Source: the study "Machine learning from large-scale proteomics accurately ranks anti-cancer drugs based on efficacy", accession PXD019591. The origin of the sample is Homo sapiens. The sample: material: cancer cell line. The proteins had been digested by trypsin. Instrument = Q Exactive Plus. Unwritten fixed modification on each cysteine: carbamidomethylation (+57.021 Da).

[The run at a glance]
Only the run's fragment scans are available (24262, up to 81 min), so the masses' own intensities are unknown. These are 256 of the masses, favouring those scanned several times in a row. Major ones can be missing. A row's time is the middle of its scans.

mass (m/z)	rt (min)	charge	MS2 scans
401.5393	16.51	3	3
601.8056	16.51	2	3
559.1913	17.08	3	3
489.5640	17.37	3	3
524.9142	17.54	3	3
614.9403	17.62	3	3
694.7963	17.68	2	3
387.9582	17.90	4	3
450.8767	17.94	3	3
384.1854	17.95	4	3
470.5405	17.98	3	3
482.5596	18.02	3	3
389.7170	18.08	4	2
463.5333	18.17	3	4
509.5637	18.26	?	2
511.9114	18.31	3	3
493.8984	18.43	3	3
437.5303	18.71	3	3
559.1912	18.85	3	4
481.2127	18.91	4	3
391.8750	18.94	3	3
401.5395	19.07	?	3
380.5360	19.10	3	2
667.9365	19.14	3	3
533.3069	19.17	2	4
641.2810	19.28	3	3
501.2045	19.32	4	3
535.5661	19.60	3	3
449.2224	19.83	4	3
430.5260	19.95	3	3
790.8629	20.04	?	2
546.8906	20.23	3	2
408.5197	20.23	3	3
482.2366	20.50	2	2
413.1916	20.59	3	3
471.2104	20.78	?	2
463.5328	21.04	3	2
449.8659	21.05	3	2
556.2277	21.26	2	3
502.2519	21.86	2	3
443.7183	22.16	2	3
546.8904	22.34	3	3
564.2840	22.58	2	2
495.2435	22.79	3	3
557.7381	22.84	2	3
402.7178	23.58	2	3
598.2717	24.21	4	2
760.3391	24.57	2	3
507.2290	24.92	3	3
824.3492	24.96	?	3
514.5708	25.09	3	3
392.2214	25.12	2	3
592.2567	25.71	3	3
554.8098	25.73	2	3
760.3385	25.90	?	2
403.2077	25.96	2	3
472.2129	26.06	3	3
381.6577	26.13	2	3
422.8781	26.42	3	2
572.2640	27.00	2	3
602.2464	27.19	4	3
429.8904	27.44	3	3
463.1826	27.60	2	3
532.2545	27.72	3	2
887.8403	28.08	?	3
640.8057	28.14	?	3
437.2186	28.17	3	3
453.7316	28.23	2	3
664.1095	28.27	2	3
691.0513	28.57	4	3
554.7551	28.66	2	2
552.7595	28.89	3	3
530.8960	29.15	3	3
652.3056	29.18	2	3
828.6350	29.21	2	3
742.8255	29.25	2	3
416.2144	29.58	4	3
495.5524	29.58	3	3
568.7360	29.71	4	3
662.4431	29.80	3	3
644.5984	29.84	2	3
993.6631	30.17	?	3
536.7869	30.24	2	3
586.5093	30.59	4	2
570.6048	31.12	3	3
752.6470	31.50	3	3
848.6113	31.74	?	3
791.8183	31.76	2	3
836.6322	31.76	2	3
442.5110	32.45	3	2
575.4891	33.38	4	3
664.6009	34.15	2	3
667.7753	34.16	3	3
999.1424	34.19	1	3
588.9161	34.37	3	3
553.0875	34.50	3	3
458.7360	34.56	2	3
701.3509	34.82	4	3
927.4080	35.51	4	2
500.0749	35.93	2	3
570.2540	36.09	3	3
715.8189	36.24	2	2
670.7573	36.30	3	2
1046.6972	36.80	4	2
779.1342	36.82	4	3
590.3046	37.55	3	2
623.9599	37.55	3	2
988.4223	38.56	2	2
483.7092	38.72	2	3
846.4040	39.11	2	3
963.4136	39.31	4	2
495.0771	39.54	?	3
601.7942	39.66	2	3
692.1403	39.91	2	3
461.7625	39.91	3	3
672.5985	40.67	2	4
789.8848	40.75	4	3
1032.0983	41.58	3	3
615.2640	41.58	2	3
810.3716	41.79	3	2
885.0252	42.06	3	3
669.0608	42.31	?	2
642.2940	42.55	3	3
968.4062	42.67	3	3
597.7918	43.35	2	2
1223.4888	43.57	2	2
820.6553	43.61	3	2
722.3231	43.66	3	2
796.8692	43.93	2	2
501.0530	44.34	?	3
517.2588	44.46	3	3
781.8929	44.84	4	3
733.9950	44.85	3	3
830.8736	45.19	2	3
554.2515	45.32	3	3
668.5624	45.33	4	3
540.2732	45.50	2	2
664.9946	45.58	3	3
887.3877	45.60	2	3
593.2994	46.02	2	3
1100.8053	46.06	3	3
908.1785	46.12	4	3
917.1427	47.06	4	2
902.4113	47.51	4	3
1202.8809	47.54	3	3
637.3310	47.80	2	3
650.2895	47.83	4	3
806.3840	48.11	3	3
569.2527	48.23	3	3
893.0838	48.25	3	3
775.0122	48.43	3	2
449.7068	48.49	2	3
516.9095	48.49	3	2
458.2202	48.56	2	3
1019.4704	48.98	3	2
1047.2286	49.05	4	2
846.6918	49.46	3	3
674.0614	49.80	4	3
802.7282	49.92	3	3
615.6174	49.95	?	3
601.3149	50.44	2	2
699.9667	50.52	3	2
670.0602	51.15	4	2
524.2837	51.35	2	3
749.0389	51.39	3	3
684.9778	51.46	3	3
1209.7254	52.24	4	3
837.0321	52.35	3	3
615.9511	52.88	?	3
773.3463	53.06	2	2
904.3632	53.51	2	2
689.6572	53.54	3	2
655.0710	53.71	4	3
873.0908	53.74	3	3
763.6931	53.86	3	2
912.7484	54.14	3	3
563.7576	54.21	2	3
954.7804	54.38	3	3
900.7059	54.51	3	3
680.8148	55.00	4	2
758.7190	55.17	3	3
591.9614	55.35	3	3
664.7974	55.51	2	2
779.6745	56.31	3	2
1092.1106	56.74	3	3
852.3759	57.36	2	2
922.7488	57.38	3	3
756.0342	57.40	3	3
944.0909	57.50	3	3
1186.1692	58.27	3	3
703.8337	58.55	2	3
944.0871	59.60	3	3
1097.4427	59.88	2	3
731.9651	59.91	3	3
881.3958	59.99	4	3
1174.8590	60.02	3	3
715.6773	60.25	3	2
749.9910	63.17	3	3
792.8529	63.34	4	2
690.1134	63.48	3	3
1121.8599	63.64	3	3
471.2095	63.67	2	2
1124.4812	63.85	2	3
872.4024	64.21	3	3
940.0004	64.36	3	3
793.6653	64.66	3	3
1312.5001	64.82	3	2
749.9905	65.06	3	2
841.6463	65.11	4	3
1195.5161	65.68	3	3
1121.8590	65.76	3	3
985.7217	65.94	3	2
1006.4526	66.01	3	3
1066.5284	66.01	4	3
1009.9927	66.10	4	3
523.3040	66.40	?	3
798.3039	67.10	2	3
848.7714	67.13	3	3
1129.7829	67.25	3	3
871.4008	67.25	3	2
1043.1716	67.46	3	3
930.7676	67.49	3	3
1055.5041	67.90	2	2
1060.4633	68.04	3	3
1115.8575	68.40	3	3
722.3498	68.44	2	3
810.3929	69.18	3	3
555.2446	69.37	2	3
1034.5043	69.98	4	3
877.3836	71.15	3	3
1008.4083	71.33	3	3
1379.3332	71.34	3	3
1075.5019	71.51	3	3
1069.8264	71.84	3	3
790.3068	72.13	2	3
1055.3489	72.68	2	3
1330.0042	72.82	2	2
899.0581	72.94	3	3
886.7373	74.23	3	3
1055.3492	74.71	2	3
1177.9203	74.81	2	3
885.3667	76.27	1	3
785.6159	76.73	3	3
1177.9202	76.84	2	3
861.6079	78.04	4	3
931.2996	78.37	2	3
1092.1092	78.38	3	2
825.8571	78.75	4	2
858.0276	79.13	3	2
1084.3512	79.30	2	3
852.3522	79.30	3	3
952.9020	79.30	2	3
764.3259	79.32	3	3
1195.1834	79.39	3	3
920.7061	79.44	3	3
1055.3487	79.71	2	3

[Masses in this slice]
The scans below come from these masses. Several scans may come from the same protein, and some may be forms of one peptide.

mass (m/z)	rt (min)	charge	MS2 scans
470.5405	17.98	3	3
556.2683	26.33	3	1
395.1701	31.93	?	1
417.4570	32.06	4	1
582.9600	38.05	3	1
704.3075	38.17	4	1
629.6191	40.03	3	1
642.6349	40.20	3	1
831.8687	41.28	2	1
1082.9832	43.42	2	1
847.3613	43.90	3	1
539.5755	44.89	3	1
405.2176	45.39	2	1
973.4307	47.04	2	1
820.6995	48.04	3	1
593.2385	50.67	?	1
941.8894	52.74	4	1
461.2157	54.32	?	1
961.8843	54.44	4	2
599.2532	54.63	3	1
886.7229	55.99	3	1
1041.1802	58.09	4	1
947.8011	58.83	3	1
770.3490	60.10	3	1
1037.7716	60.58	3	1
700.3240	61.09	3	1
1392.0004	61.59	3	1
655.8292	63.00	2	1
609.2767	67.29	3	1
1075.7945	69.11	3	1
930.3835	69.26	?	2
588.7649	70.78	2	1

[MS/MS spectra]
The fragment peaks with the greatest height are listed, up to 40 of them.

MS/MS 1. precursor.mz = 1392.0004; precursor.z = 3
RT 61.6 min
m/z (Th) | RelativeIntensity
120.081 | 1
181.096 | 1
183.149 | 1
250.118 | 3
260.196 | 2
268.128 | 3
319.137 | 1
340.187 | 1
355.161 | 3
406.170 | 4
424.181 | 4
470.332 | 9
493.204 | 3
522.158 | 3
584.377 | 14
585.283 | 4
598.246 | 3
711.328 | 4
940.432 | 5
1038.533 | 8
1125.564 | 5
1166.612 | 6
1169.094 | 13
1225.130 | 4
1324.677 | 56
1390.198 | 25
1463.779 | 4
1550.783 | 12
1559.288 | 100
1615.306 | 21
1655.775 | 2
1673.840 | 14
Match: SSS[+79.9663]PTSSLTQPIEMPTLSSSPTEERPTVGPGQQDNPLLK
Assignment confidence: 0.50
Other possibilities: SS[+79.9663]SPTSSLTQPIEMPTLSSSPTEERPTVGPGQQDNPLLK - 0.15; S[+79.9663]SSPTSSLTQPIEMPTLSSSPTEERPTVGPGQQDNPLLK - 0.10
Protein: Lysine-specific demethylase 3B (KDM3B, Q7LBC6), if the peptide is right
Labelled peaks (best match): 260.20: y2 | 340.19: internal PIE | 470.33: y4 | 522.16: b5-H2O | 584.38: y5 | 1038.53: y19^2 | 1125.56: y21^2 | 1166.61: y11 | 1169.09: y22^2 | 1324.68: y25^2 | 1390.20: y26^2 | 1463.78: y14 | 1550.78: y29-H2O^2 | 1615.31: y30-NH3^2

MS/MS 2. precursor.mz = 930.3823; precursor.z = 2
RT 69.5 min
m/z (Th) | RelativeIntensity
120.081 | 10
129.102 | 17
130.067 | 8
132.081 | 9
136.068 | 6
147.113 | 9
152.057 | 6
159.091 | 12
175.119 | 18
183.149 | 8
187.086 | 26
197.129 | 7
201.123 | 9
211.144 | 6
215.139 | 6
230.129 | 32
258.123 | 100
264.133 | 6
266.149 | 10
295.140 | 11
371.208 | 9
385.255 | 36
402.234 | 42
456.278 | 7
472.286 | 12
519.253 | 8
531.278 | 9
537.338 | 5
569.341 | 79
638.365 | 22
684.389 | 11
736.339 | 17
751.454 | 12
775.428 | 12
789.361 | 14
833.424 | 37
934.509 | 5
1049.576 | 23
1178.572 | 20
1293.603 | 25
Match: AWLDEDS[+79.9663]NLS[+79.9663]PSPLR
Assignment confidence: 0.99
Protein: INO80 complex subunit B (INO80B, Q9C086)
Labelled peaks: 159.09: imm W | 175.12: y1 | 183.15: internal PL-CO | 211.14: internal PL | 230.13: a2 | 258.12: b2 | 371.21: b3 | 385.26: y3 | 472.29: y4 | 569.34: y5 | 638.37: y6-H3PO4 | 736.34: y6 | 751.45: y7-H3PO4

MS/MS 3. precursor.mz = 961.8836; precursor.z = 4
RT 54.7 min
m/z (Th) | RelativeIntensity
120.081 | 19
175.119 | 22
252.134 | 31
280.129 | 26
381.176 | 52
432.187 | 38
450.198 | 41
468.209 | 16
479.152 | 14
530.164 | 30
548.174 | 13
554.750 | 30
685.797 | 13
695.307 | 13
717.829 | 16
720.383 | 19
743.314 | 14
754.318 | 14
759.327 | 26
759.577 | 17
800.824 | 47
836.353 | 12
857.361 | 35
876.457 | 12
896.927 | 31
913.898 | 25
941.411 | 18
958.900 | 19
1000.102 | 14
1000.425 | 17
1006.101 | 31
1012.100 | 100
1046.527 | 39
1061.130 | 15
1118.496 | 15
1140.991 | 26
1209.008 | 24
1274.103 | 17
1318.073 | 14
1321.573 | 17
Match: [-17.0265]-QS[+79.9663]VTSFPDADAFHHQVHDDDLLS[+79.9663]SSEEECKDR
Assignment confidence: 0.35
Other possibilities: [-17.0265]-QS[+79.9663]VTSFPDADAFHHQVHDDDLLSSS[+79.9663]EEECKDR - 0.30; [-17.0265]-QS[+79.9663]VTSFPDADAFHHQVHDDDLLSS[+79.9663]SEEECKDR - 0.20
Protein: Emerin (EMD, P50402)
Labelled peaks (best match): 120.08: imm F | 175.12: y1 | 280.13: b3-H3PO4 | 381.18: b4-H3PO4 | 468.21: b5-H3PO4 | 479.15: b4 | 548.17: b5-H2O | 717.83: y12-H3PO4^2 | 836.35: y6 | 958.90: y16-H3PO4^2 | 1140.99: y19-H3PO4^2 | 1321.57: y11-H3PO4

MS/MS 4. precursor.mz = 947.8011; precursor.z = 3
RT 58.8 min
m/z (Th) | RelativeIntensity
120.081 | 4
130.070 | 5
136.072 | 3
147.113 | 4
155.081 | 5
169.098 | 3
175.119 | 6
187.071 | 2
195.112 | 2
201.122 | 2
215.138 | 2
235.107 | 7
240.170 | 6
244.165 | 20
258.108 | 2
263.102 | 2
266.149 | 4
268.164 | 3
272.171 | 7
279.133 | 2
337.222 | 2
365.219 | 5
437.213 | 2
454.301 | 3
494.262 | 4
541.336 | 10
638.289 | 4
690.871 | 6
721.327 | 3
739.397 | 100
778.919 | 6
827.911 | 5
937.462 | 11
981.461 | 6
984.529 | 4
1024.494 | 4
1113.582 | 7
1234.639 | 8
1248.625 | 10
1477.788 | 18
Match: DAAS[+79.9663]STKVDAAPGIPPAVESIQDSPLPK
Assignment confidence: 0.35
Other possibilities: DAASS[+79.9663]TKVDAAPGIPPAVESIQDSPLPK - 0.35; DAASST[+79.9663]KVDAAPGIPPAVESIQDSPLPK - 0.15
Protein: Tubulin-specific chaperone C (TBCC, Q15814)
Labelled peaks (best match): 147.11: y1 | 155.08: internal PG | 169.10: internal AP | 187.07: b2 | 195.11: internal PP | 201.12: internal SI | 244.17: y2 | 258.11: b3 | 266.15: internal PPA | 268.16: internal PGI | 365.22: internal PGIP | 454.30: y4 | 494.26: internal PPAVE | 541.34: y5 | 690.87: y13^2 | 739.40: y14^2 | 984.53: y9 | 1113.58: y10 | 1477.79: y14

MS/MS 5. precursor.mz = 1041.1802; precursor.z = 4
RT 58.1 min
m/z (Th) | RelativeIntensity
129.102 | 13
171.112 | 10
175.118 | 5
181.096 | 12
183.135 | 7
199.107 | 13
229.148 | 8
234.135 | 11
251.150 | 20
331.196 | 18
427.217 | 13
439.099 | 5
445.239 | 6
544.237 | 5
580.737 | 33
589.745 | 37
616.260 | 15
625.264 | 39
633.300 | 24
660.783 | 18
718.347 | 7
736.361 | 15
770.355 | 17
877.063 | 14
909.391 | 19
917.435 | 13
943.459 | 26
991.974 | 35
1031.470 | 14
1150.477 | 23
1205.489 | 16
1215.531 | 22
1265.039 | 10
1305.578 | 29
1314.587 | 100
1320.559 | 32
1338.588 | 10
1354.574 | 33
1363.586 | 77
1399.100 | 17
Match: LHGPTETSSCS[+79.9663]GAAPTVEMDEELHYAS[+79.9663]LNFHGMNPSK
Assignment confidence: 0.15
Other possibilities: LHGPTETSS[+79.9663]CSGAAPTVEMDEELHYAS[+79.9663]LNFHGMNPSK - 0.15; LHGPTETSSCS[+79.9663]GAAPTVEMDEELHY[+79.9663]ASLNFHGMNPSK - 0.15; LHGPTETSS[+79.9663]CSGAAPTVEMDEELHY[+79.9663]ASLNFHGMNPSK - 0.15
Protein: Myeloid cell surface antigen CD33 (CD33, P20138), if the peptide is right
Labelled peaks (best match): 129.10: y1-H2O | 171.11: internal PT-CO | 181.10: internal PT-H2O | 199.11: internal PT | 251.15: b2 | 331.20: y3 | 427.22: internal PTVE | 445.24: y4 | 633.30: y6 | 718.35: b7-H2O | 736.36: b7 | 770.36: y7 | 909.39: y23^3 | 917.44: y8 | 1031.47: y9 | 1150.48: y19^2 | 1314.59: y23-H3PO4^2 | 1354.57: y23-H2O^2 | 1363.59: y23^2 | 1399.10: y24^2

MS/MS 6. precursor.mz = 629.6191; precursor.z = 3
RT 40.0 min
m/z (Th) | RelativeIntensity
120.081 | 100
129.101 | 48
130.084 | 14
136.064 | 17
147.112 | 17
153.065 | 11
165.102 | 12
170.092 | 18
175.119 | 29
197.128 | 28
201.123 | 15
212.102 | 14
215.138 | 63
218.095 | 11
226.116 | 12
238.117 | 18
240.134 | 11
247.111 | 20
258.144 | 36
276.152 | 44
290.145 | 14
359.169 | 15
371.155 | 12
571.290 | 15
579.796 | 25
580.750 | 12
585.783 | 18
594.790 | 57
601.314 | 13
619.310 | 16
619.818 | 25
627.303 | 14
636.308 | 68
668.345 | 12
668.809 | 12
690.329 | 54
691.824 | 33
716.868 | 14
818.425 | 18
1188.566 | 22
Match: ELFQT[+79.9663]PGTDKPTTDEK
Assignment confidence: 0.90
Protein: Proliferation marker protein Ki-67 (MKI67, P46013)
Labelled peaks: 120.08: imm F | 129.10: y1-H2O | 130.08: y1-NH3 | 147.11: y1 | 215.14: a2 | 258.14: y2-H2O | 276.15: y2 | 371.16: internal PGTD | 585.78: y11-H2O^2 | 594.79: y11^2 | 636.31: y12-H3PO4^2 | 690.33: y6 | 818.43: y7 | 1188.57: y11

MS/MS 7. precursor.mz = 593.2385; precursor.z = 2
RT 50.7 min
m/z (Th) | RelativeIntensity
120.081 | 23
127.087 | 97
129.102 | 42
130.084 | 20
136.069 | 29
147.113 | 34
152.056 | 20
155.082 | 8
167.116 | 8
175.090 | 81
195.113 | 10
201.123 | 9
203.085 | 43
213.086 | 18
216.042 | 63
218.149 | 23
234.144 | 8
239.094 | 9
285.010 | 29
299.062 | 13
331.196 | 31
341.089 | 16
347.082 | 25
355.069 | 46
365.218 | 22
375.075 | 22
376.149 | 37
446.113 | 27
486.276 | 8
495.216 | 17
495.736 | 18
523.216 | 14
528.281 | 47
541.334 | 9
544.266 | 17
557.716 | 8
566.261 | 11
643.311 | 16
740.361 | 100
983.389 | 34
Match: AMY[+79.9663]PDYFAK
Assignment confidence: 0.99
Protein: NADH dehydrogenase [ubiquinone] 1 beta subcomplex subunit 9 (NDUFB9, Q9Y6M9)
Labelled peaks: 120.08: imm F | 129.10: y1-H2O | 130.08: y1-NH3 | 147.11: y1 | 175.09: a2 | 201.12: y2-NH3 | 203.09: b2 | 213.09: internal PD | 216.04: imm Y(ph) | 218.15: y2 | 341.09: internal Y[+79.9663]P | 347.08: internal MY[+79.9663]-CO | 365.22: y3 | 375.08: internal MY[+79.9663] | 376.15: internal PDY | 446.11: b3 | 523.22: internal PDYF | 528.28: y4 | 557.72: y8^2 | 643.31: y5 | 740.36: y6 | 983.39: y7

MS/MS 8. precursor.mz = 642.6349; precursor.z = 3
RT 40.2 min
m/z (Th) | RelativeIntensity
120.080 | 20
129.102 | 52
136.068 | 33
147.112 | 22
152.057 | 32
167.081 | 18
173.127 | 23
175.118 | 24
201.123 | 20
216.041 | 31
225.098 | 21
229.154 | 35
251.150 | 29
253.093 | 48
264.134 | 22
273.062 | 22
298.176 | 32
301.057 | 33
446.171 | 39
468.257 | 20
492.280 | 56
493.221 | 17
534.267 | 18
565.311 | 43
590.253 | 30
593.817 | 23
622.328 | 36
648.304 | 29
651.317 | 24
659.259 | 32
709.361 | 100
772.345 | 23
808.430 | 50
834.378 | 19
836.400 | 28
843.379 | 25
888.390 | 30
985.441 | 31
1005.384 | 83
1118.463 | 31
Match: DHPALNY[+79.9663]NIVSGPPSHK
Assignment confidence: 0.99
Protein: Serine palmitoyltransferase 1 (SPTLC1, O15269)
Labelled peaks: 129.10: y1-H2O | 147.11: y1 | 216.04: imm Y(ph) | 225.10: a2 | 253.09: b2 | 446.17: b7^2 | 468.26: y4 | 534.27: b5 | 565.31: y5 | 622.33: y6 | 648.30: b6 | 709.36: y7 | 808.43: y8 | 1005.38: b8 | 1118.46: b9

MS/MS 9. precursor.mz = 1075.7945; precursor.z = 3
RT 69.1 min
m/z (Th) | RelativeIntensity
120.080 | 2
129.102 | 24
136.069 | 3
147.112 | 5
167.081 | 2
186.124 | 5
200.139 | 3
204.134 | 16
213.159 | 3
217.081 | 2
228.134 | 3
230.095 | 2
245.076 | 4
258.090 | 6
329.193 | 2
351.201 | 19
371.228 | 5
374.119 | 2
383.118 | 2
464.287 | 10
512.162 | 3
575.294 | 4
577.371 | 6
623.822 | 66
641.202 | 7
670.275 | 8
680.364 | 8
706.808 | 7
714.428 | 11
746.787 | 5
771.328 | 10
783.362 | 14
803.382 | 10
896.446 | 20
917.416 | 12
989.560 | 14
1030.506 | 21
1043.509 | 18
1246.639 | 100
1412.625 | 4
Match: KLESSEENLS[+79.9663]S[+79.9663]EDEELPCFQHLLFGK
Assignment confidence: 0.99
Protein: Breast cancer type 1 susceptibility protein (BRCA1, P38398)
Labelled peaks: 120.08: imm F | 129.10: y1-H2O | 147.11: y1 | 186.12: y2-H2O | 200.14: internal NL-CO | 204.13: y2 | 217.08: internal ES | 228.13: internal NL | 230.10: internal PC-CO | 245.08: internal ED | 258.09: internal PC | 351.20: y3 | 371.23: b3 | 374.12: internal EDE | 464.29: y4 | 575.29: y9^2 | 577.37: y5 | 623.82: y10^2 | 670.28: internal PCFQH | 680.36: y11^2 | 714.43: y6 | 783.36: internal PCFQHL | 803.38: b7 | 917.42: b8 | 989.56: y8 | 1030.51: b9 | 1246.64: y10

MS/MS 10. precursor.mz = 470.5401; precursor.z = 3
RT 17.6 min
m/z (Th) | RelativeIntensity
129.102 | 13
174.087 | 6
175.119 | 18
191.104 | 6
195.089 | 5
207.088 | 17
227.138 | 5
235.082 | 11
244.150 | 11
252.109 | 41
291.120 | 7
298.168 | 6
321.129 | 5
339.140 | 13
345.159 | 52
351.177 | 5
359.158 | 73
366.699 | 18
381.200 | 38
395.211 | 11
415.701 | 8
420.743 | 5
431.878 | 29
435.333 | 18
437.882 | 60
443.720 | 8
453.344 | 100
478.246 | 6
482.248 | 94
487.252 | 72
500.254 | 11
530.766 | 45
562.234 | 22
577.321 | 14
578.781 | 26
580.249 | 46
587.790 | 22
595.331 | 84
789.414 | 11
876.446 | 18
Match: HNSPSGHLTHS[+79.9663]R
Assignment confidence: 0.95
Protein: Testis-expressed protein 2 (TEX2, Q8IWB9)
Labelled peaks: 175.12: y1 | 191.10: y3-H3PO4^2 | 195.09: internal GH | 235.08: b2-NH3 | 252.11: b2 | 298.17: y5-H3PO4^2 | 321.13: b3-H2O | 339.14: b3 | 359.16: b7^2 | 366.70: y6-H3PO4^2 | 381.20: y3-H3PO4 | 395.21: y7-H3PO4^2 | 415.70: b8^2 | 437.88: precursor-H3PO4^3 | 482.25: y4-H3PO4 | 487.25: y9-H3PO4^2 | 530.77: y10-H3PO4^2 | 562.23: b6-H2O | 580.25: b6 | 587.79: y11-H3PO4^2 | 595.33: y5-H3PO4 | 789.41: y7-H3PO4 | 876.45: y8-H3PO4

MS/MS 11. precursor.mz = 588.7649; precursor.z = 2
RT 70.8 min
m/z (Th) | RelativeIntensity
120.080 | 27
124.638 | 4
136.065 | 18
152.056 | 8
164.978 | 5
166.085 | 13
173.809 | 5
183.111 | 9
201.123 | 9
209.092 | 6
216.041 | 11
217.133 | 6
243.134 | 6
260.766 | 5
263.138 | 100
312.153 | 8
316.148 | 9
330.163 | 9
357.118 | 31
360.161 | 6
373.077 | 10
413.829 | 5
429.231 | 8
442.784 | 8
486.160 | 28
Match: LSEVIY[+79.9663]EPF
Assignment confidence: 0.99
Protein: Testis-expressed protein 2 (TEX2, Q8IWB9)
Labelled peaks: 120.08: imm F | 166.09: y1 | 183.11: b2-H2O | 201.12: b2 | 216.04: imm Y(ph) | 263.14: y2 | 312.15: b3-H2O | 316.15: internal SEV | 330.16: b3 | 357.12: internal IY[+79.9663] | 373.08: internal Y[+79.9663]E | 429.23: b4 | 486.16: internal IY[+79.9663]E

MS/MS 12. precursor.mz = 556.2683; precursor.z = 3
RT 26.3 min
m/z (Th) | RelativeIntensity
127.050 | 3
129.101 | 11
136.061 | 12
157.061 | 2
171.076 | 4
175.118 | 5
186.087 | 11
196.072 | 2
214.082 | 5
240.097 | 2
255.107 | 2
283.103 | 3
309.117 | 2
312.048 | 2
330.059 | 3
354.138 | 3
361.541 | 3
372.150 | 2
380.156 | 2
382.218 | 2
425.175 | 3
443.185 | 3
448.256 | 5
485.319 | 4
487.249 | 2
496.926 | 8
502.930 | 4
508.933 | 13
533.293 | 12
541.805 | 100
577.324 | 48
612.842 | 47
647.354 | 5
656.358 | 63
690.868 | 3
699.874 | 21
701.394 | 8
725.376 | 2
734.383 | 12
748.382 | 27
Match: TS[+79.9663]SSAAPQRPISTQR
Assignment confidence: 0.80
Other possibilities: TSS[+79.9663]SAAPQRPISTQR - 0.10; T[+79.9663]SSSAAPQRPISTQR - 0.05
Protein: Microtubule-associated protein RP/EB family member 1 (MAPRE1, Q15691)
Labelled peaks (best match): 171.08: b2-H3PO4 | 175.12: y1 | 382.22: internal PQR | 533.29: y9-NH3^2 | 541.81: y9^2 | 577.32: y10^2 | 612.84: y11^2 | 647.35: y12-H2O^2 | 656.36: y12^2 | 690.87: y13-H2O^2 | 699.87: y13^2 | 701.39: y6 | 734.38: y14-H3PO4^2

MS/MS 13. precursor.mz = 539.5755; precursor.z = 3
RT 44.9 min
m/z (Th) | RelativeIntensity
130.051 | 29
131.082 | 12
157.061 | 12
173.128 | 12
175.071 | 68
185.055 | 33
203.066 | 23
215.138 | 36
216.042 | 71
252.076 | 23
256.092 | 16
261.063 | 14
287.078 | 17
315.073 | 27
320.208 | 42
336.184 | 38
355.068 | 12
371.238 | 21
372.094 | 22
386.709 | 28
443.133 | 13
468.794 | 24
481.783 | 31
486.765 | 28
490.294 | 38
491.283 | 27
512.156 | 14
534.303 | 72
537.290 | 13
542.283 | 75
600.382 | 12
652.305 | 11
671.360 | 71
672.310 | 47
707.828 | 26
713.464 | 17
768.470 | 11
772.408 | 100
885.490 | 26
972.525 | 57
Match: DSAY[+79.9663]QSITHYRPV
Assignment confidence: 0.98
Protein: Emerin (EMD, P50402)
Labelled peaks: 175.07: a2 | 185.06: b2-H2O | 203.07: b2 | 215.14: y2 | 216.04: imm Y(ph) | 256.09: b3-H2O | 287.08: internal AY[+79.9663]-CO | 315.07: internal AY[+79.9663] | 336.18: y5^2 | 371.24: y3 | 372.09: internal Y[+79.9663]Q | 386.71: y6^2 | 443.13: internal AY[+79.9663]Q | 486.77: y8^2 | 534.30: y4 | 542.28: y9-NH3^2 | 671.36: y5 | 672.31: y10^2 | 707.83: y11^2 | 772.41: y6 | 885.49: y7 | 972.53: y8

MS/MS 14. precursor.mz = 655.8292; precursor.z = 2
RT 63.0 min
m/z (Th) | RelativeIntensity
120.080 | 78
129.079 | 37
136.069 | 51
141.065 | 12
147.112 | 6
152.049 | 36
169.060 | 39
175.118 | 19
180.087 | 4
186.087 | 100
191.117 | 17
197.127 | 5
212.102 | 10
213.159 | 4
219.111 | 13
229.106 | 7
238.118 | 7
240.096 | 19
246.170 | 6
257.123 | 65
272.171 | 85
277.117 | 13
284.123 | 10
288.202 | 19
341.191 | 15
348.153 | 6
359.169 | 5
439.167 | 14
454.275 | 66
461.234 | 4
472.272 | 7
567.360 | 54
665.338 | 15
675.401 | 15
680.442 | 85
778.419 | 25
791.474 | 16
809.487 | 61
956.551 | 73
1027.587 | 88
Match: GQAFELILS[+79.9663]PR
Assignment confidence: 0.99
Protein: Stathmin (STMN1, P16949)
Labelled peaks: 120.08: imm F | 169.06: b2-NH3 | 175.12: y1 | 186.09: b2 | 191.12: internal AF-CO | 219.11: internal AF | 240.10: b3-NH3 | 257.12: b3 | 272.17: y2 | 277.12: internal FE | 341.19: y3-H3PO4 | 348.15: internal AFE | 439.17: y3 | 454.28: y4-H3PO4 | 461.23: internal AFEL | 567.36: y5-H3PO4 | 665.34: y5 | 680.44: y6-H3PO4 | 778.42: y6 | 809.49: y7-H3PO4 | 956.55: y8-H3PO4 | 1027.59: y9-H3PO4

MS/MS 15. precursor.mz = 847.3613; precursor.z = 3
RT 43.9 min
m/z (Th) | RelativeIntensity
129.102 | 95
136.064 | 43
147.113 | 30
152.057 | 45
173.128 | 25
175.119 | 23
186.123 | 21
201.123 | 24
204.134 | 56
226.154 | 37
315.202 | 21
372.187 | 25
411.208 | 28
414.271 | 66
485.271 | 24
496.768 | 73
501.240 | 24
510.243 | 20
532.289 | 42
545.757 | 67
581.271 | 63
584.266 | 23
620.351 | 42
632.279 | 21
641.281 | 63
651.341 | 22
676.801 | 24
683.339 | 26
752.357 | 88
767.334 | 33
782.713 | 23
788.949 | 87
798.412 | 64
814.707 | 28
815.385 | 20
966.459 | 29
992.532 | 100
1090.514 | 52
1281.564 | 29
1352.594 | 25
Match: KPGDGEVS[+79.9663]PSTEDAPFQHS[+79.9663]PLGK
Assignment confidence: 0.85
Other possibilities: KPGDGEVSPS[+79.9663]TEDAPFQHS[+79.9663]PLGK - 0.05; KPGDGEVSPST[+79.9663]EDAPFQHS[+79.9663]PLGK - 0.05
Protein: Germinal-center associated nuclear protein (MCM3AP, O60318)
Labelled peaks (best match): 129.10: y1-H2O | 147.11: y1 | 186.12: y2-H2O | 204.13: y2 | 226.15: b2 | 414.27: y4 | 496.77: y9-H3PO4^2 | 510.24: internal PFQH | 532.29: y10-H3PO4^2 | 545.76: y9^2 | 581.27: y5 | 584.27: b6 | 620.35: y6-H3PO4 | 641.28: b13-H3PO4^2 | 676.80: b14-H3PO4^2 | 683.34: b7 | 752.36: b8-H3PO4 | 814.71: precursor-H3PO4^3 | 992.53: y9-H3PO4 | 1090.51: y9 | 1281.56: b13-H3PO4 | 1352.59: b14-H3PO4

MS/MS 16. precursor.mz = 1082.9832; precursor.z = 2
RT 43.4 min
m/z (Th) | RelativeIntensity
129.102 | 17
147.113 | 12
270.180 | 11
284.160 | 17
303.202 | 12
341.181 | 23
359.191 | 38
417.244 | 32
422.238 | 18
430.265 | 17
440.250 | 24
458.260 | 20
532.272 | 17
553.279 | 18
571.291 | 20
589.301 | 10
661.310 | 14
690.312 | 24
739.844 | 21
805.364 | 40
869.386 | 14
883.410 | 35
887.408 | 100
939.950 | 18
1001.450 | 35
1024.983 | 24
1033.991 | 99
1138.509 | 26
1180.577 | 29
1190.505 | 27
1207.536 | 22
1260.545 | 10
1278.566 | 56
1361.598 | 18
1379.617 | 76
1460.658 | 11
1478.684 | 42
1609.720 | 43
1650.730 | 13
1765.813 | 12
Match: STIGVMVTAS[+79.9663]HNPEEDNGVK
Assignment confidence: 0.70
Other possibilities: STIGVMVT[+79.9663]ASHNPEEDNGVK - 0.30
Protein: Phosphoacetylglucosamine mutase (PGM3, O95394)
Labelled peaks (best match): 129.10: y1-H2O | 147.11: y1 | 270.18: internal IGV | 284.16: b3-H2O | 303.20: y3 | 341.18: b4-H2O | 359.19: b4 | 417.24: y4 | 430.27: a5 | 440.25: b5-H2O | 458.26: b5 | 532.27: y5 | 571.29: b6-H2O | 589.30: b6 | 661.31: y6 | 690.31: y13-H3PO4^2 | 739.84: y14-H3PO4^2 | 805.36: y15-H3PO4^2 | 883.41: y17-H3PO4^2 | 887.41: y8 | 939.95: y18-H3PO4^2 | 1001.45: y9 | 1033.99: precursor-H3PO4^2 | 1138.51: y10 | 1180.58: b12-H3PO4 | 1207.54: y11-H3PO4 | 1260.55: b12-H2O | 1379.62: y13-H3PO4 | 1478.68: y14-H3PO4 | 1609.72: y15-H3PO4 | 1650.73: b16-H3PO4 | 1765.81: y17-H3PO4

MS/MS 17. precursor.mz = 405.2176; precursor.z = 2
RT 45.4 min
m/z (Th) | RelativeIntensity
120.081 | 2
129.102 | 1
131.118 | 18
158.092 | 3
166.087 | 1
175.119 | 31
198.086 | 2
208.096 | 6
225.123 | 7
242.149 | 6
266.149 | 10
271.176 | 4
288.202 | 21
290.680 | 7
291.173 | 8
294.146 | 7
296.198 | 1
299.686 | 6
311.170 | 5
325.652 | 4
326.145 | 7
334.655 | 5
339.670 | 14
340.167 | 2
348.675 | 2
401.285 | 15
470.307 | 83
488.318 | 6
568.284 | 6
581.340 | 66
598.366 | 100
Match: GLAT[+79.9663]VIR
Assignment confidence: 0.30
Other possibilities: LGAT[+79.9663]VIR - 0.10
Protein: Staphylococcal nuclease domain-containing protein 1 (SND1, Q7KZF4), if the peptide is right
Labelled peaks (best match): 158.09: y1-NH3 | 175.12: y1 | 242.15: b3 | 271.18: y2-NH3 | 288.20: y2 | 470.31: y4-H3PO4 | 568.28: y4

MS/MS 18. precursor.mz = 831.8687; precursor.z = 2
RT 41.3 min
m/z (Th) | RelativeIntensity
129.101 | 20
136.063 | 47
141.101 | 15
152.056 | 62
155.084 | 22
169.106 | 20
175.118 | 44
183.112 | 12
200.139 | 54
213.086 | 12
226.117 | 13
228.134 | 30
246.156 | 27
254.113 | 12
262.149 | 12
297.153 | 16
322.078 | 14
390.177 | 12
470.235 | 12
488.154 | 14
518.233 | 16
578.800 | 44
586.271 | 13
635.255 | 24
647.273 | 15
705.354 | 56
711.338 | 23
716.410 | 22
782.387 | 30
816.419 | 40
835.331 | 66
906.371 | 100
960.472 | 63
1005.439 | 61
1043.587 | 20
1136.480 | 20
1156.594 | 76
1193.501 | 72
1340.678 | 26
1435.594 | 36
Match: NIGNAGMVAGMENNDR
Assignment confidence: 0.99
Protein: Inositol 1,4,5-triphosphate receptor associated 2 (IRAG2, Q12912)
Labelled peaks: 175.12: y1 | 200.14: a2 | 228.13: b2 | 470.24: b5 | 518.23: y4 | 647.27: y5 | 835.33: y7 | 906.37: y8 | 1005.44: y9 | 1136.48: y10 | 1193.50: y11 | 1435.59: y14

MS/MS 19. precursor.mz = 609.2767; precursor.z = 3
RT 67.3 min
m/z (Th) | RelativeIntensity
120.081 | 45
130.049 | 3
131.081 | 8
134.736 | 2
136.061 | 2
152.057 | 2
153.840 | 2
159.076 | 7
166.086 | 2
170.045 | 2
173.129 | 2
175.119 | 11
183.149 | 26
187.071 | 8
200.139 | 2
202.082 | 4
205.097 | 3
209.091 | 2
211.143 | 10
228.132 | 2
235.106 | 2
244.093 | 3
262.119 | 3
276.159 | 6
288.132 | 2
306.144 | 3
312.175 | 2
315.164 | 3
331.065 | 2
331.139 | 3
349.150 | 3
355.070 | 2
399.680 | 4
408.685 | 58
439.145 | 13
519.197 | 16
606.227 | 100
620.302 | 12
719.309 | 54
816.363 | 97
Match: SAFSNLFGGEPLSY[+79.9663]TR
Assignment confidence: 0.99
Protein: Transferrin receptor protein 1 (TFRC, P02786)
Labelled peaks: 120.08: imm F | 131.08: a2 | 159.08: b2 | 175.12: y1 | 183.15: internal PL-CO | 187.07: internal GE | 200.14: internal NL-CO | 202.08: internal SN | 205.10: internal FG | 211.14: internal PL | 228.13: internal NL | 235.11: internal FS | 244.09: internal GGE | 262.12: internal FGG | 288.13: b3-H2O | 306.14: b3 | 315.16: internal SNL | 331.14: internal FSN-H2O | 349.15: internal FSN | 399.68: y6-H2O^2 | 408.69: y6^2 | 519.20: y3 | 606.23: y4 | 620.30: b6 | 719.31: y5 | 816.36: y6

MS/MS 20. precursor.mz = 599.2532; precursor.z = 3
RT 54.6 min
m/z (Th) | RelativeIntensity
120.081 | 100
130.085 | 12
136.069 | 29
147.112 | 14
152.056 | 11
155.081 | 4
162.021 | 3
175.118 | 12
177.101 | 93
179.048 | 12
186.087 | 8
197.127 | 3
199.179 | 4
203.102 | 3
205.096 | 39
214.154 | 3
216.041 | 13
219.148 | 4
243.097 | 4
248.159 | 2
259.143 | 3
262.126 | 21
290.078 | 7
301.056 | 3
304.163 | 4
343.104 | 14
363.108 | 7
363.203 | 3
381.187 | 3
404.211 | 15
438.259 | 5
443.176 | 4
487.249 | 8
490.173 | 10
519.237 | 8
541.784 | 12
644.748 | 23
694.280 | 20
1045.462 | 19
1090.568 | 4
Match: GFGFVY[+79.9663]FQNHDAADK
Assignment confidence: 0.99
Protein: Heterogeneous nuclear ribonucleoprotein A0 (HNRNPA0, Q13151)
Labelled peaks: 120.08: imm F | 130.09: y1-NH3 | 147.11: y1 | 177.10: a2 | 205.10: b2 | 216.04: imm Y(ph) | 304.16: internal GFV | 343.10: internal VY[+79.9663] | 404.21: y4 | 490.17: internal FVY[+79.9663] | 519.24: y5 | 644.75: y10^2 | 694.28: y11^2 | 1045.46: y9

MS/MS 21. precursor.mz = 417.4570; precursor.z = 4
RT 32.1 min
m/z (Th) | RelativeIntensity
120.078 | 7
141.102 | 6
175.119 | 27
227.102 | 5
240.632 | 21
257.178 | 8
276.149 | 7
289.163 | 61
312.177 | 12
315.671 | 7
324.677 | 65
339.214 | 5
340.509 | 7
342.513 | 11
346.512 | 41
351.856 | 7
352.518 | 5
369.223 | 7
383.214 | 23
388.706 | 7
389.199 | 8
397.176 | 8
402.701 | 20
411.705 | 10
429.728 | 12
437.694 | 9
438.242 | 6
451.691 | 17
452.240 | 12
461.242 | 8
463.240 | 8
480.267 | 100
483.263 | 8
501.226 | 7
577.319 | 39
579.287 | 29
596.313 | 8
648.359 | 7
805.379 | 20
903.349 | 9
Match: QERLS[+79.9663]PEVAPPAHR
Assignment confidence: 0.99
Protein: Smad nuclear-interacting protein 1 (SNIP1, Q8TAD8)
Labelled peaks: 175.12: y1 | 227.10: internal PE | 289.16: y5^2 | 312.18: y2 | 383.21: y3 | 411.71: b7-H3PO4^2 | 429.73: y8-H2O^2 | 451.69: b7-H2O^2 | 461.24: b8-H3PO4^2 | 463.24: y4-NH3 | 480.27: y4 | 501.23: b8-H2O^2 | 577.32: y5 | 596.31: b5-H3PO4 | 648.36: y6

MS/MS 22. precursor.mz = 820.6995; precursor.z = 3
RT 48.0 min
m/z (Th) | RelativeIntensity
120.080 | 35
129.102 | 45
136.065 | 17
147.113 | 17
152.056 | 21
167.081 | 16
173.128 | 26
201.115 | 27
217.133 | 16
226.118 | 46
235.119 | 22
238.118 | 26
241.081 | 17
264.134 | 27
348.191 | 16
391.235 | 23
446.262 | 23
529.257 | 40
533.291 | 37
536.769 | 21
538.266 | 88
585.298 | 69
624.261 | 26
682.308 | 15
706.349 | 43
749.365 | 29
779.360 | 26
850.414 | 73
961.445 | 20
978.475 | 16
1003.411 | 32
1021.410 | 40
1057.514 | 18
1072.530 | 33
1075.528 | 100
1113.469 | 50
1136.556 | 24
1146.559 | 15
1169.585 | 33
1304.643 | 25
Match: SLFTS[+79.9663]QPSGEAEAPQTTDSPTTK
Assignment confidence: 0.40
Other possibilities: SLFTSQPS[+79.9663]GEAEAPQTTDSPTTK - 0.35; SLFT[+79.9663]SQPSGEAEAPQTTDSPTTK - 0.10
Protein: Inactive tyrosine-protein kinase PEAK1 (PEAK1, Q9H792)
Labelled peaks (best match): 120.08: imm F | 129.10: y1-H2O | 147.11: y1 | 173.13: a2 | 226.12: internal QP | 348.19: b3 | 446.26: y4 | 529.26: y10-H2O^2 | 533.29: y5 | 538.27: y10^2 | 749.37: y7 | 850.41: y8 | 961.45: y9-NH3 | 978.48: y9 | 1057.51: y10-H2O | 1075.53: y10 | 1146.56: y11

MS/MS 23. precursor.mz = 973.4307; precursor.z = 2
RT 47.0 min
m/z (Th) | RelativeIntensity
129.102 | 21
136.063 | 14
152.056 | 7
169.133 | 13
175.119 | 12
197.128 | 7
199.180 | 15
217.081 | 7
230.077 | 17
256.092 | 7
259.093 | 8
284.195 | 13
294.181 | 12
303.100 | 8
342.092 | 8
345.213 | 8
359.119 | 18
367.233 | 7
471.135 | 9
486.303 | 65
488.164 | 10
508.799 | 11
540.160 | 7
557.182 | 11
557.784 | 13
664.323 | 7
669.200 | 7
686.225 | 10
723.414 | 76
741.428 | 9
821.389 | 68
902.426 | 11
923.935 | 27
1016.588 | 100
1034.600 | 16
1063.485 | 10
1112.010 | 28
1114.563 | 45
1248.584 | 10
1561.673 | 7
Match: DNEESEQPPVPGT[+79.9663]PTLR
Assignment confidence: 0.90
Protein: ATP-binding cassette sub-family C member 4 (ABCC4, O15439)
Labelled peaks: 169.13: internal PV-CO | 175.12: y1 | 197.13: internal PV | 217.08: internal ES | 230.08: b2 | 259.09: internal EE | 294.18: internal PPV | 342.09: b3-NH3 | 359.12: b3 | 471.14: b4-NH3 | 486.30: y4 | 488.16: b4 | 508.80: y10-H3PO4^2 | 557.18: b5-H2O | 557.78: y10^2 | 686.23: b6-H2O | 723.41: y7-H3PO4 | 821.39: y7 | 1016.59: y10-H3PO4 | 1114.56: y10

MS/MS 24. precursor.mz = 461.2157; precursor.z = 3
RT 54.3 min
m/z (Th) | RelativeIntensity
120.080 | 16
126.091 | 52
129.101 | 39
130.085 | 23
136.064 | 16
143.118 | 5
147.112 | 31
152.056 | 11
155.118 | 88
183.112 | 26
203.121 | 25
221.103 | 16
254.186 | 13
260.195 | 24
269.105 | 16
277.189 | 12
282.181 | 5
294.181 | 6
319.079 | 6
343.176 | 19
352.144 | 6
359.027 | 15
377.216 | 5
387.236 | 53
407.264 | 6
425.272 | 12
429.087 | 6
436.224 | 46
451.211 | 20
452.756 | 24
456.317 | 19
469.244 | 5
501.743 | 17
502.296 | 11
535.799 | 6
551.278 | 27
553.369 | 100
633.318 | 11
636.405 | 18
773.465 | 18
Match: S[+79.9663]LVMHT[+79.9663]PPVLK
Assignment confidence: 0.99
Protein: Proliferation marker protein Ki-67 (MKI67, P46013)
Labelled peaks: 129.10: y1-H2O | 130.09: y1-NH3 | 147.11: y1 | 183.11: b2-H3PO4 | 260.20: y2 | 269.11: internal MH | 277.19: y5^2 | 282.18: b3-H3PO4 | 294.18: internal PPV | 319.08: internal HT[+79.9663] | 387.24: y7-H3PO4^2 | 407.26: internal PPVL | 436.22: y7^2 | 452.76: y8-H3PO4^2 | 456.32: y4 | 501.74: y8^2 | 551.28: y9^2 | 553.37: y5 | 636.41: y6-H3PO4 | 773.47: y7-H3PO4

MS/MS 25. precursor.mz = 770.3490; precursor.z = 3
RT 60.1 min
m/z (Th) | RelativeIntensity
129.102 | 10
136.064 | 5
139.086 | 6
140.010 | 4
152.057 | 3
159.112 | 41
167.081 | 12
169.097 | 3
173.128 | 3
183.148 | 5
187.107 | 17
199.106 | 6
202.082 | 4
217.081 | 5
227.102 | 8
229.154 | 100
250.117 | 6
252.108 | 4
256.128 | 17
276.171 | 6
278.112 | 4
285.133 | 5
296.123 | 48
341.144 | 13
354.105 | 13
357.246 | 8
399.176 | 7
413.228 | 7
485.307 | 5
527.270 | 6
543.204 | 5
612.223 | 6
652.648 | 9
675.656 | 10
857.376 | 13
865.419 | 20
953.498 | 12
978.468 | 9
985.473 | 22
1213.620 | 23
Match: SVS[+79.9663]PESNDSISEELNHFKPI
Assignment confidence: 0.85
Protein: E3 ubiquitin-protein ligase RNF169 (RNF169, Q8NCN4)
Labelled peaks: 159.11: a2 | 169.10: b2-H2O | 187.11: b2 | 199.11: internal PE-CO | 202.08: internal SN | 217.08: internal ES | 227.10: internal PE | 229.15: y2 | 252.11: internal NH | 256.13: b3-H3PO4 | 276.17: internal FK | 285.13: internal HF | 354.11: b3 | 357.25: y3 | 399.18: internal NHF | 413.23: internal HFK | 527.27: internal NHFK | 543.20: internal PESND | 652.65: y17^3 | 865.42: y15^2 | 978.47: y17^2 | 1213.62: y10

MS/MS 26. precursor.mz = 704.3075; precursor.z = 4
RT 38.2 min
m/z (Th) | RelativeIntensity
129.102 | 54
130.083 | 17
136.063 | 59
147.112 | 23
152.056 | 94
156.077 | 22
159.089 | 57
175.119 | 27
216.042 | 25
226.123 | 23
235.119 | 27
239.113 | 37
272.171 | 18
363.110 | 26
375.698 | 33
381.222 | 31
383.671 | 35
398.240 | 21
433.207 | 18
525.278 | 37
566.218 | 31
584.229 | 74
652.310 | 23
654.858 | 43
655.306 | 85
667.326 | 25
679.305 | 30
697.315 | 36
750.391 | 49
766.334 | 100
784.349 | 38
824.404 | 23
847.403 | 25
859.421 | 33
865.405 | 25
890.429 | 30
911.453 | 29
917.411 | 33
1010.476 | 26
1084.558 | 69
Match: HTEDTISVASSLHSS[+79.9663]PPAS[+79.9663]PQGSPHK
Assignment confidence: 0.45
Other possibilities: HTEDTISVAS[+79.9663]SLHSSPPAS[+79.9663]PQGSPHK - 0.10; HTEDTISVASSLHS[+79.9663]SPPAS[+79.9663]PQGSPHK - 0.10; HTEDTISVASS[+79.9663]LHSSPPAS[+79.9663]PQGSPHK - 0.10
Protein: Rap guanine nucleotide exchange factor 6 (RAPGEF6, Q8TEU7), if the peptide is right
Labelled peaks (best match): 129.10: y1-H2O | 147.11: y1 | 226.12: y4-NH3^2 | 235.12: internal PH | 239.11: b2 | 375.70: y7^2 | 381.22: y3 | 383.67: b7-H2O^2 | 433.21: b8-H2O^2 | 525.28: y5 | 566.22: b5-H2O | 584.23: b5 | 679.31: b6-H2O | 697.32: b6 | 750.39: y7 | 766.33: b7-H2O | 784.35: b7 | 865.41: b8-H2O | 917.41: y18-H3PO4^2 | 1010.48: y20-H3PO4^2 | 1084.56: y11-H3PO4

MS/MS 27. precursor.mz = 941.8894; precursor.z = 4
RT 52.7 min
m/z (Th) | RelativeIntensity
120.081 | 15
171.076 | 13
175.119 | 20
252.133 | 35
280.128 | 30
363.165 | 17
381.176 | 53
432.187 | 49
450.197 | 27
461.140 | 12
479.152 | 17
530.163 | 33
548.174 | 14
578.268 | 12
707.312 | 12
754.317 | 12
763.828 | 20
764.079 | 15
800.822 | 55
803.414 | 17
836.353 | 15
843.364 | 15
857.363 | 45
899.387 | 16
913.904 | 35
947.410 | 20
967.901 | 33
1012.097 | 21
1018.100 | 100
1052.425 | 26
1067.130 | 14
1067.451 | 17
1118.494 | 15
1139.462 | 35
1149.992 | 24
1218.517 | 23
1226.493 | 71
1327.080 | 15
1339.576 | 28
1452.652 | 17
Match: [-17.0265]-QS[+79.9663]VTSFPDADAFHHQVHDDDLLSSSEEECKDR
Assignment confidence: 0.98
Protein: Emerin (EMD, P50402)
Labelled peaks: 120.08: imm F | 175.12: y1 | 280.13: b3-H3PO4 | 381.18: b4-H3PO4 | 461.14: b4-H2O | 479.15: b4 | 548.17: b5-H2O | 578.27: y4 | 707.31: y5 | 836.35: y6 | 947.41: y24^3 | 967.90: y16^2 | 1018.10: y26^3 | 1052.43: y8 | 1067.13: y27^3 | 1139.46: y9 | 1149.99: y19^2 | 1218.52: y20^2 | 1226.49: y10 | 1339.58: y11 | 1452.65: y12

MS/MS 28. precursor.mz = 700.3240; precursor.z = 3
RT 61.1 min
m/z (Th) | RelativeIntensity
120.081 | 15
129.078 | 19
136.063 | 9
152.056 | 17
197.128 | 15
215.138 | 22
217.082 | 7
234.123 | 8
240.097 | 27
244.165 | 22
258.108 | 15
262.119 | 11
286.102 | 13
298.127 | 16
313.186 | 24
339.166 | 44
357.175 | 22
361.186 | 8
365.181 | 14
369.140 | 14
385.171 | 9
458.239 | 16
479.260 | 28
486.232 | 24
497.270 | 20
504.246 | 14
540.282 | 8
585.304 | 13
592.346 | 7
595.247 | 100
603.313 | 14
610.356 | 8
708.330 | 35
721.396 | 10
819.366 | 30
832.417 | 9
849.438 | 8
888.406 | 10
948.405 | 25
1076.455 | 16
Match: ELNFVTDSVEQELPSS[+79.9663]PK
Assignment confidence: 0.90
Protein: Centrosomal protein of 76 kDa (CEP76, Q8TAP6)
Labelled peaks: 120.08: imm F | 215.14: a2 | 217.08: internal TD | 234.12: internal NF-CO | 240.10: internal EQ-H2O | 244.17: y2 | 258.11: internal EQ | 262.12: internal NF | 298.13: y5^2 | 313.19: y3-H3PO4 | 339.17: b3-H2O | 357.18: b3 | 361.19: internal NFV | 486.23: b4-H2O | 497.27: y5-H3PO4 | 504.25: b4 | 585.30: b5-H2O | 595.25: y5 | 603.31: b5 | 610.36: y6-H3PO4 | 708.33: y6 | 819.37: y7-H2O | 888.41: b8-H2O | 948.41: y8-NH3 | 1076.46: y9-H2O

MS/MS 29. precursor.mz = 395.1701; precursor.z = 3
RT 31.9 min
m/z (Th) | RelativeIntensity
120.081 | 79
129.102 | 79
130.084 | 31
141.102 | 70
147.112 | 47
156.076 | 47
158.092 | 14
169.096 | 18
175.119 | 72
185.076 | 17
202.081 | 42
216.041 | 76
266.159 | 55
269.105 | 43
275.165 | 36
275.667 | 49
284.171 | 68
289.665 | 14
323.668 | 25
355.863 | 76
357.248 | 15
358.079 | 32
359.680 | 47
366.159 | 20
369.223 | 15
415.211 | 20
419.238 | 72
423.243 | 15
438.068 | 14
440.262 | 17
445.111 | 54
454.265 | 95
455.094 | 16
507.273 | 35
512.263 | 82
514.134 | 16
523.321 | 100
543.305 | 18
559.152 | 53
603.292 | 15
Match: SNY[+79.9663]NLPMHK
Assignment confidence: 0.98
Protein: Large ribosomal subunit protein uL4 (RPL4, P36578)
Labelled peaks: 129.10: y1-H2O | 130.08: y1-NH3 | 147.11: y1 | 202.08: b2 | 216.04: imm Y(ph) | 266.16: y2-H2O | 284.17: y2 | 366.16: y8^3 | 415.21: y3 | 445.11: b3 | 512.26: y4 | 559.15: b4

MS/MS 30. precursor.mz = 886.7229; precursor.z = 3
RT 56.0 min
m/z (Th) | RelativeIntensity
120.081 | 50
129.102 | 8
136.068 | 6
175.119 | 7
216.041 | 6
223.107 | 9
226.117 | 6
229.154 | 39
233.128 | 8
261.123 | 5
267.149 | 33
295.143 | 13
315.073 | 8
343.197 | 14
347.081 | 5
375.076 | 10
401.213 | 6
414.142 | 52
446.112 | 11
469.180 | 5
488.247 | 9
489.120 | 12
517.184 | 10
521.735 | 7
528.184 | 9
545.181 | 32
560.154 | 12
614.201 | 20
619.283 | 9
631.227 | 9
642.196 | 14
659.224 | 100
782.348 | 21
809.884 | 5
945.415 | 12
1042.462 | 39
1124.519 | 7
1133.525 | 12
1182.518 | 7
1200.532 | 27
Match: FFSSETTAAHS[+79.9663]LVGTPYYMSPER
Assignment confidence: 0.80
Protein: Serine/threonine-protein kinase Nek6 (NEK6, Q9HC98), if the peptide is right
Labelled peaks: 120.08: imm F | 175.12: y1 | 267.15: a2 | 295.14: b2 | 401.21: y3 | 488.25: y4 | 521.74: y8^2 | 619.28: y5 | 782.35: y6 | 809.88: y14-H3PO4^2 | 945.42: y7 | 1042.46: y8 | 1133.53: y21-H3PO4^2 | 1182.52: y21^2 | 1200.53: y10

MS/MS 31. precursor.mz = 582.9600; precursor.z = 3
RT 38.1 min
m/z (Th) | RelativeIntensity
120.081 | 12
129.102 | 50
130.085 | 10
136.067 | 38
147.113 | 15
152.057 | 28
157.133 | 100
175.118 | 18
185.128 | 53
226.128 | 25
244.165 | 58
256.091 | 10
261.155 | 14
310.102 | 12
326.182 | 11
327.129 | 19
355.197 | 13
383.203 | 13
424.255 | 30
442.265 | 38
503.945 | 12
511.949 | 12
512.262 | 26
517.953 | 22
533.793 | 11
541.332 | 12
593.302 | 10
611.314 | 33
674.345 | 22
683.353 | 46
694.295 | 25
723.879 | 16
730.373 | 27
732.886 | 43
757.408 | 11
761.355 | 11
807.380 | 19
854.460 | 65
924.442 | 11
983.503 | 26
Match: ALVGS[+79.9663]QKEPSEVPTPK
Assignment confidence: 0.99
Protein: High mobility group protein HMG-I/HMG-Y (HMGA1, P17096)
Labelled peaks: 129.10: y1-H2O | 130.09: y1-NH3 | 147.11: y1 | 157.13: a2 | 185.13: b2 | 244.17: y2 | 355.20: internal KEP | 424.26: y4-H2O | 442.27: y4 | 541.33: y5 | 683.35: y13-H3PO4^2 | 732.89: y14-H3PO4^2 | 757.41: y7 | 854.46: y8 | 983.50: y9

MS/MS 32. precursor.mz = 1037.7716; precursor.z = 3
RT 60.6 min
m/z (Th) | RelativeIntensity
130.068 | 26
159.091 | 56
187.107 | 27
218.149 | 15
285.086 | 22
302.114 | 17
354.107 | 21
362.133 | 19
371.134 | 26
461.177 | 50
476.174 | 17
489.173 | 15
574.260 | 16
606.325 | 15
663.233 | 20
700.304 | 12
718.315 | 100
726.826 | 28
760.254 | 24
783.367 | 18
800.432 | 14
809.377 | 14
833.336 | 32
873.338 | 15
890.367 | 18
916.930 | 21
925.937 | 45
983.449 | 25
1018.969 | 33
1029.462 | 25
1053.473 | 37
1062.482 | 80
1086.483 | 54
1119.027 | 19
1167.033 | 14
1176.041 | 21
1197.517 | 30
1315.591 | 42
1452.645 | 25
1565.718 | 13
Match: WDS[+79.9663]YENLSADGEVLHTQGPVDGSLY[+79.9663]AK
Assignment confidence: 0.98
Protein: Tensin-3 (TNS3, Q68CZ2)
Labelled peaks: 159.09: imm W | 218.15: y2 | 302.11: b2 | 371.13: b3-H3PO4 | 461.18: y3 | 574.26: y4 | 663.23: b5-H3PO4 | 700.30: y6-H2O | 718.32: y6 | 726.83: y13^2 | 783.37: y14^2 | 833.34: y7 | 890.37: b7-H3PO4 | 916.93: y17-H2O^2 | 925.94: y17^2 | 983.45: y18^2 | 1018.97: y19^2 | 1029.46: y9 | 1053.47: y20-H2O^2 | 1062.48: y20^2 | 1086.48: y10 | 1119.03: y21^2 | 1167.03: y22-H2O^2 | 1176.04: y22^2 | 1315.59: y12 | 1452.65: y13 | 1565.72: y14

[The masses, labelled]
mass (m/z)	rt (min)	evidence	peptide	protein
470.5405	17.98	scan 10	HNSPSGHLTHS[+79.9663]R	TEX2
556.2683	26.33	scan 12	TS[+79.9663]SSAAPQRPISTQR (site uncertain)	MAPRE1
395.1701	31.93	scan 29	SNY[+79.9663]NLPMHK	RPL4
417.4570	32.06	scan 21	QERLS[+79.9663]PEVAPPAHR	SNIP1
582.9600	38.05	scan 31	ALVGS[+79.9663]QKEPSEVPTPK	HMGA1
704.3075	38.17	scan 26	HTEDTISVASSLHSS[+79.9663]PPAS[+79.9663]PQGSPHK (only a guess)	RAPGEF6, if the peptide is right
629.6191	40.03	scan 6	ELFQT[+79.9663]PGTDKPTTDEK	MKI67
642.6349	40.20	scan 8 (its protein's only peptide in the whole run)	DHPALNY[+79.9663]NIVSGPPSHK	SPTLC1 (rests on one peptide)
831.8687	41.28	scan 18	NIGNAGMVAGMENNDR	IRAG2
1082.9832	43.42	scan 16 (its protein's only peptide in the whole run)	STIGVMVTAS[+79.9663]HNPEEDNGVK (site uncertain)	PGM3 (rests on one peptide)
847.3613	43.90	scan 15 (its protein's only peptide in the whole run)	KPGDGEVS[+79.9663]PSTEDAPFQHS[+79.9663]PLGK (site uncertain)	MCM3AP (rests on one peptide)
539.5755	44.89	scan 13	DSAY[+79.9663]QSITHYRPV	EMD
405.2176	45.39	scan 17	GLAT[+79.9663]VIR (only a guess)	SND1, if the peptide is right
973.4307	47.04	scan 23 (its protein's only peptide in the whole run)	DNEESEQPPVPGT[+79.9663]PTLR	ABCC4 (rests on one peptide)
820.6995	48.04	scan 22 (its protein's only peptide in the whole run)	SLFTS[+79.9663]QPSGEAEAPQTTDSPTTK (site uncertain)	PEAK1 (rests on one peptide)
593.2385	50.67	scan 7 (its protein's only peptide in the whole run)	AMY[+79.9663]PDYFAK	NDUFB9 (rests on one peptide)
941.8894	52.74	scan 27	[-17.0265]-QS[+79.9663]VTSFPDADAFHHQVHDDDLLSSSEEECKDR	EMD
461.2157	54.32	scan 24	S[+79.9663]LVMHT[+79.9663]PPVLK	MKI67
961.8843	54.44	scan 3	[-17.0265]-QS[+79.9663]VTSFPDADAFHHQVHDDDLLS[+79.9663]SSEEECKDR (site uncertain)	EMD
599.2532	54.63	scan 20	GFGFVY[+79.9663]FQNHDAADK	HNRNPA0
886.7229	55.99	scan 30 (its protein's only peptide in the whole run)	FFSSETTAAHS[+79.9663]LVGTPYYMSPER (uncertain)	NEK6, if the peptide is right (rests on one peptide)
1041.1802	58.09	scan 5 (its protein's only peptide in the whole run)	LHGPTETSSCS[+79.9663]GAAPTVEMDEELHYAS[+79.9663]LNFHGMNPSK (only a guess)	CD33, if the peptide is right (rests on one peptide)
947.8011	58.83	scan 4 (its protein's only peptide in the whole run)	DAAS[+79.9663]STKVDAAPGIPPAVESIQDSPLPK (site uncertain)	TBCC (rests on one peptide)
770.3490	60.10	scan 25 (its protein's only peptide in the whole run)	SVS[+79.9663]PESNDSISEELNHFKPI	RNF169 (rests on one peptide)
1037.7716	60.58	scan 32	WDS[+79.9663]YENLSADGEVLHTQGPVDGSLY[+79.9663]AK	TNS3
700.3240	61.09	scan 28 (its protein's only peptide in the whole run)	ELNFVTDSVEQELPSS[+79.9663]PK	CEP76 (rests on one peptide)
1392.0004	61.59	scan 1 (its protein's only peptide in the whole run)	SSS[+79.9663]PTSSLTQPIEMPTLSSSPTEERPTVGPGQQDNPLLK (uncertain)	KDM3B, if the peptide is right (rests on one peptide)
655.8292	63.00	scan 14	GQAFELILS[+79.9663]PR	STMN1
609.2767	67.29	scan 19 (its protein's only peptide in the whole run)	SAFSNLFGGEPLSY[+79.9663]TR	TFRC (rests on one peptide)
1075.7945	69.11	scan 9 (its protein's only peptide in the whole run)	KLESSEENLS[+79.9663]S[+79.9663]EDEELPCFQHLLFGK	BRCA1 (rests on one peptide)
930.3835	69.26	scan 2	AWLDEDS[+79.9663]NLS[+79.9663]PSPLR	INO80B
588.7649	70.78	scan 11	LSEVIY[+79.9663]EPF	TEX2

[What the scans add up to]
- Scans 3, 13 and 27: 2 peptides of Emerin (EMD, P50402). These scans cover residues 119-150 and 158-170 of its 254 residues.
- Scans 6 and 24: 2 peptides of Proliferation marker protein Ki-67 (MKI67, P46013). These scans cover residues 538-548 and 2321-2336 of its 3256 residues.
- Scans 10 and 11: 2 peptides of Testis-expressed protein 2 (TEX2, Q8IWB9). These scans cover residues 294-302 and 734-745 of its 1127 residues.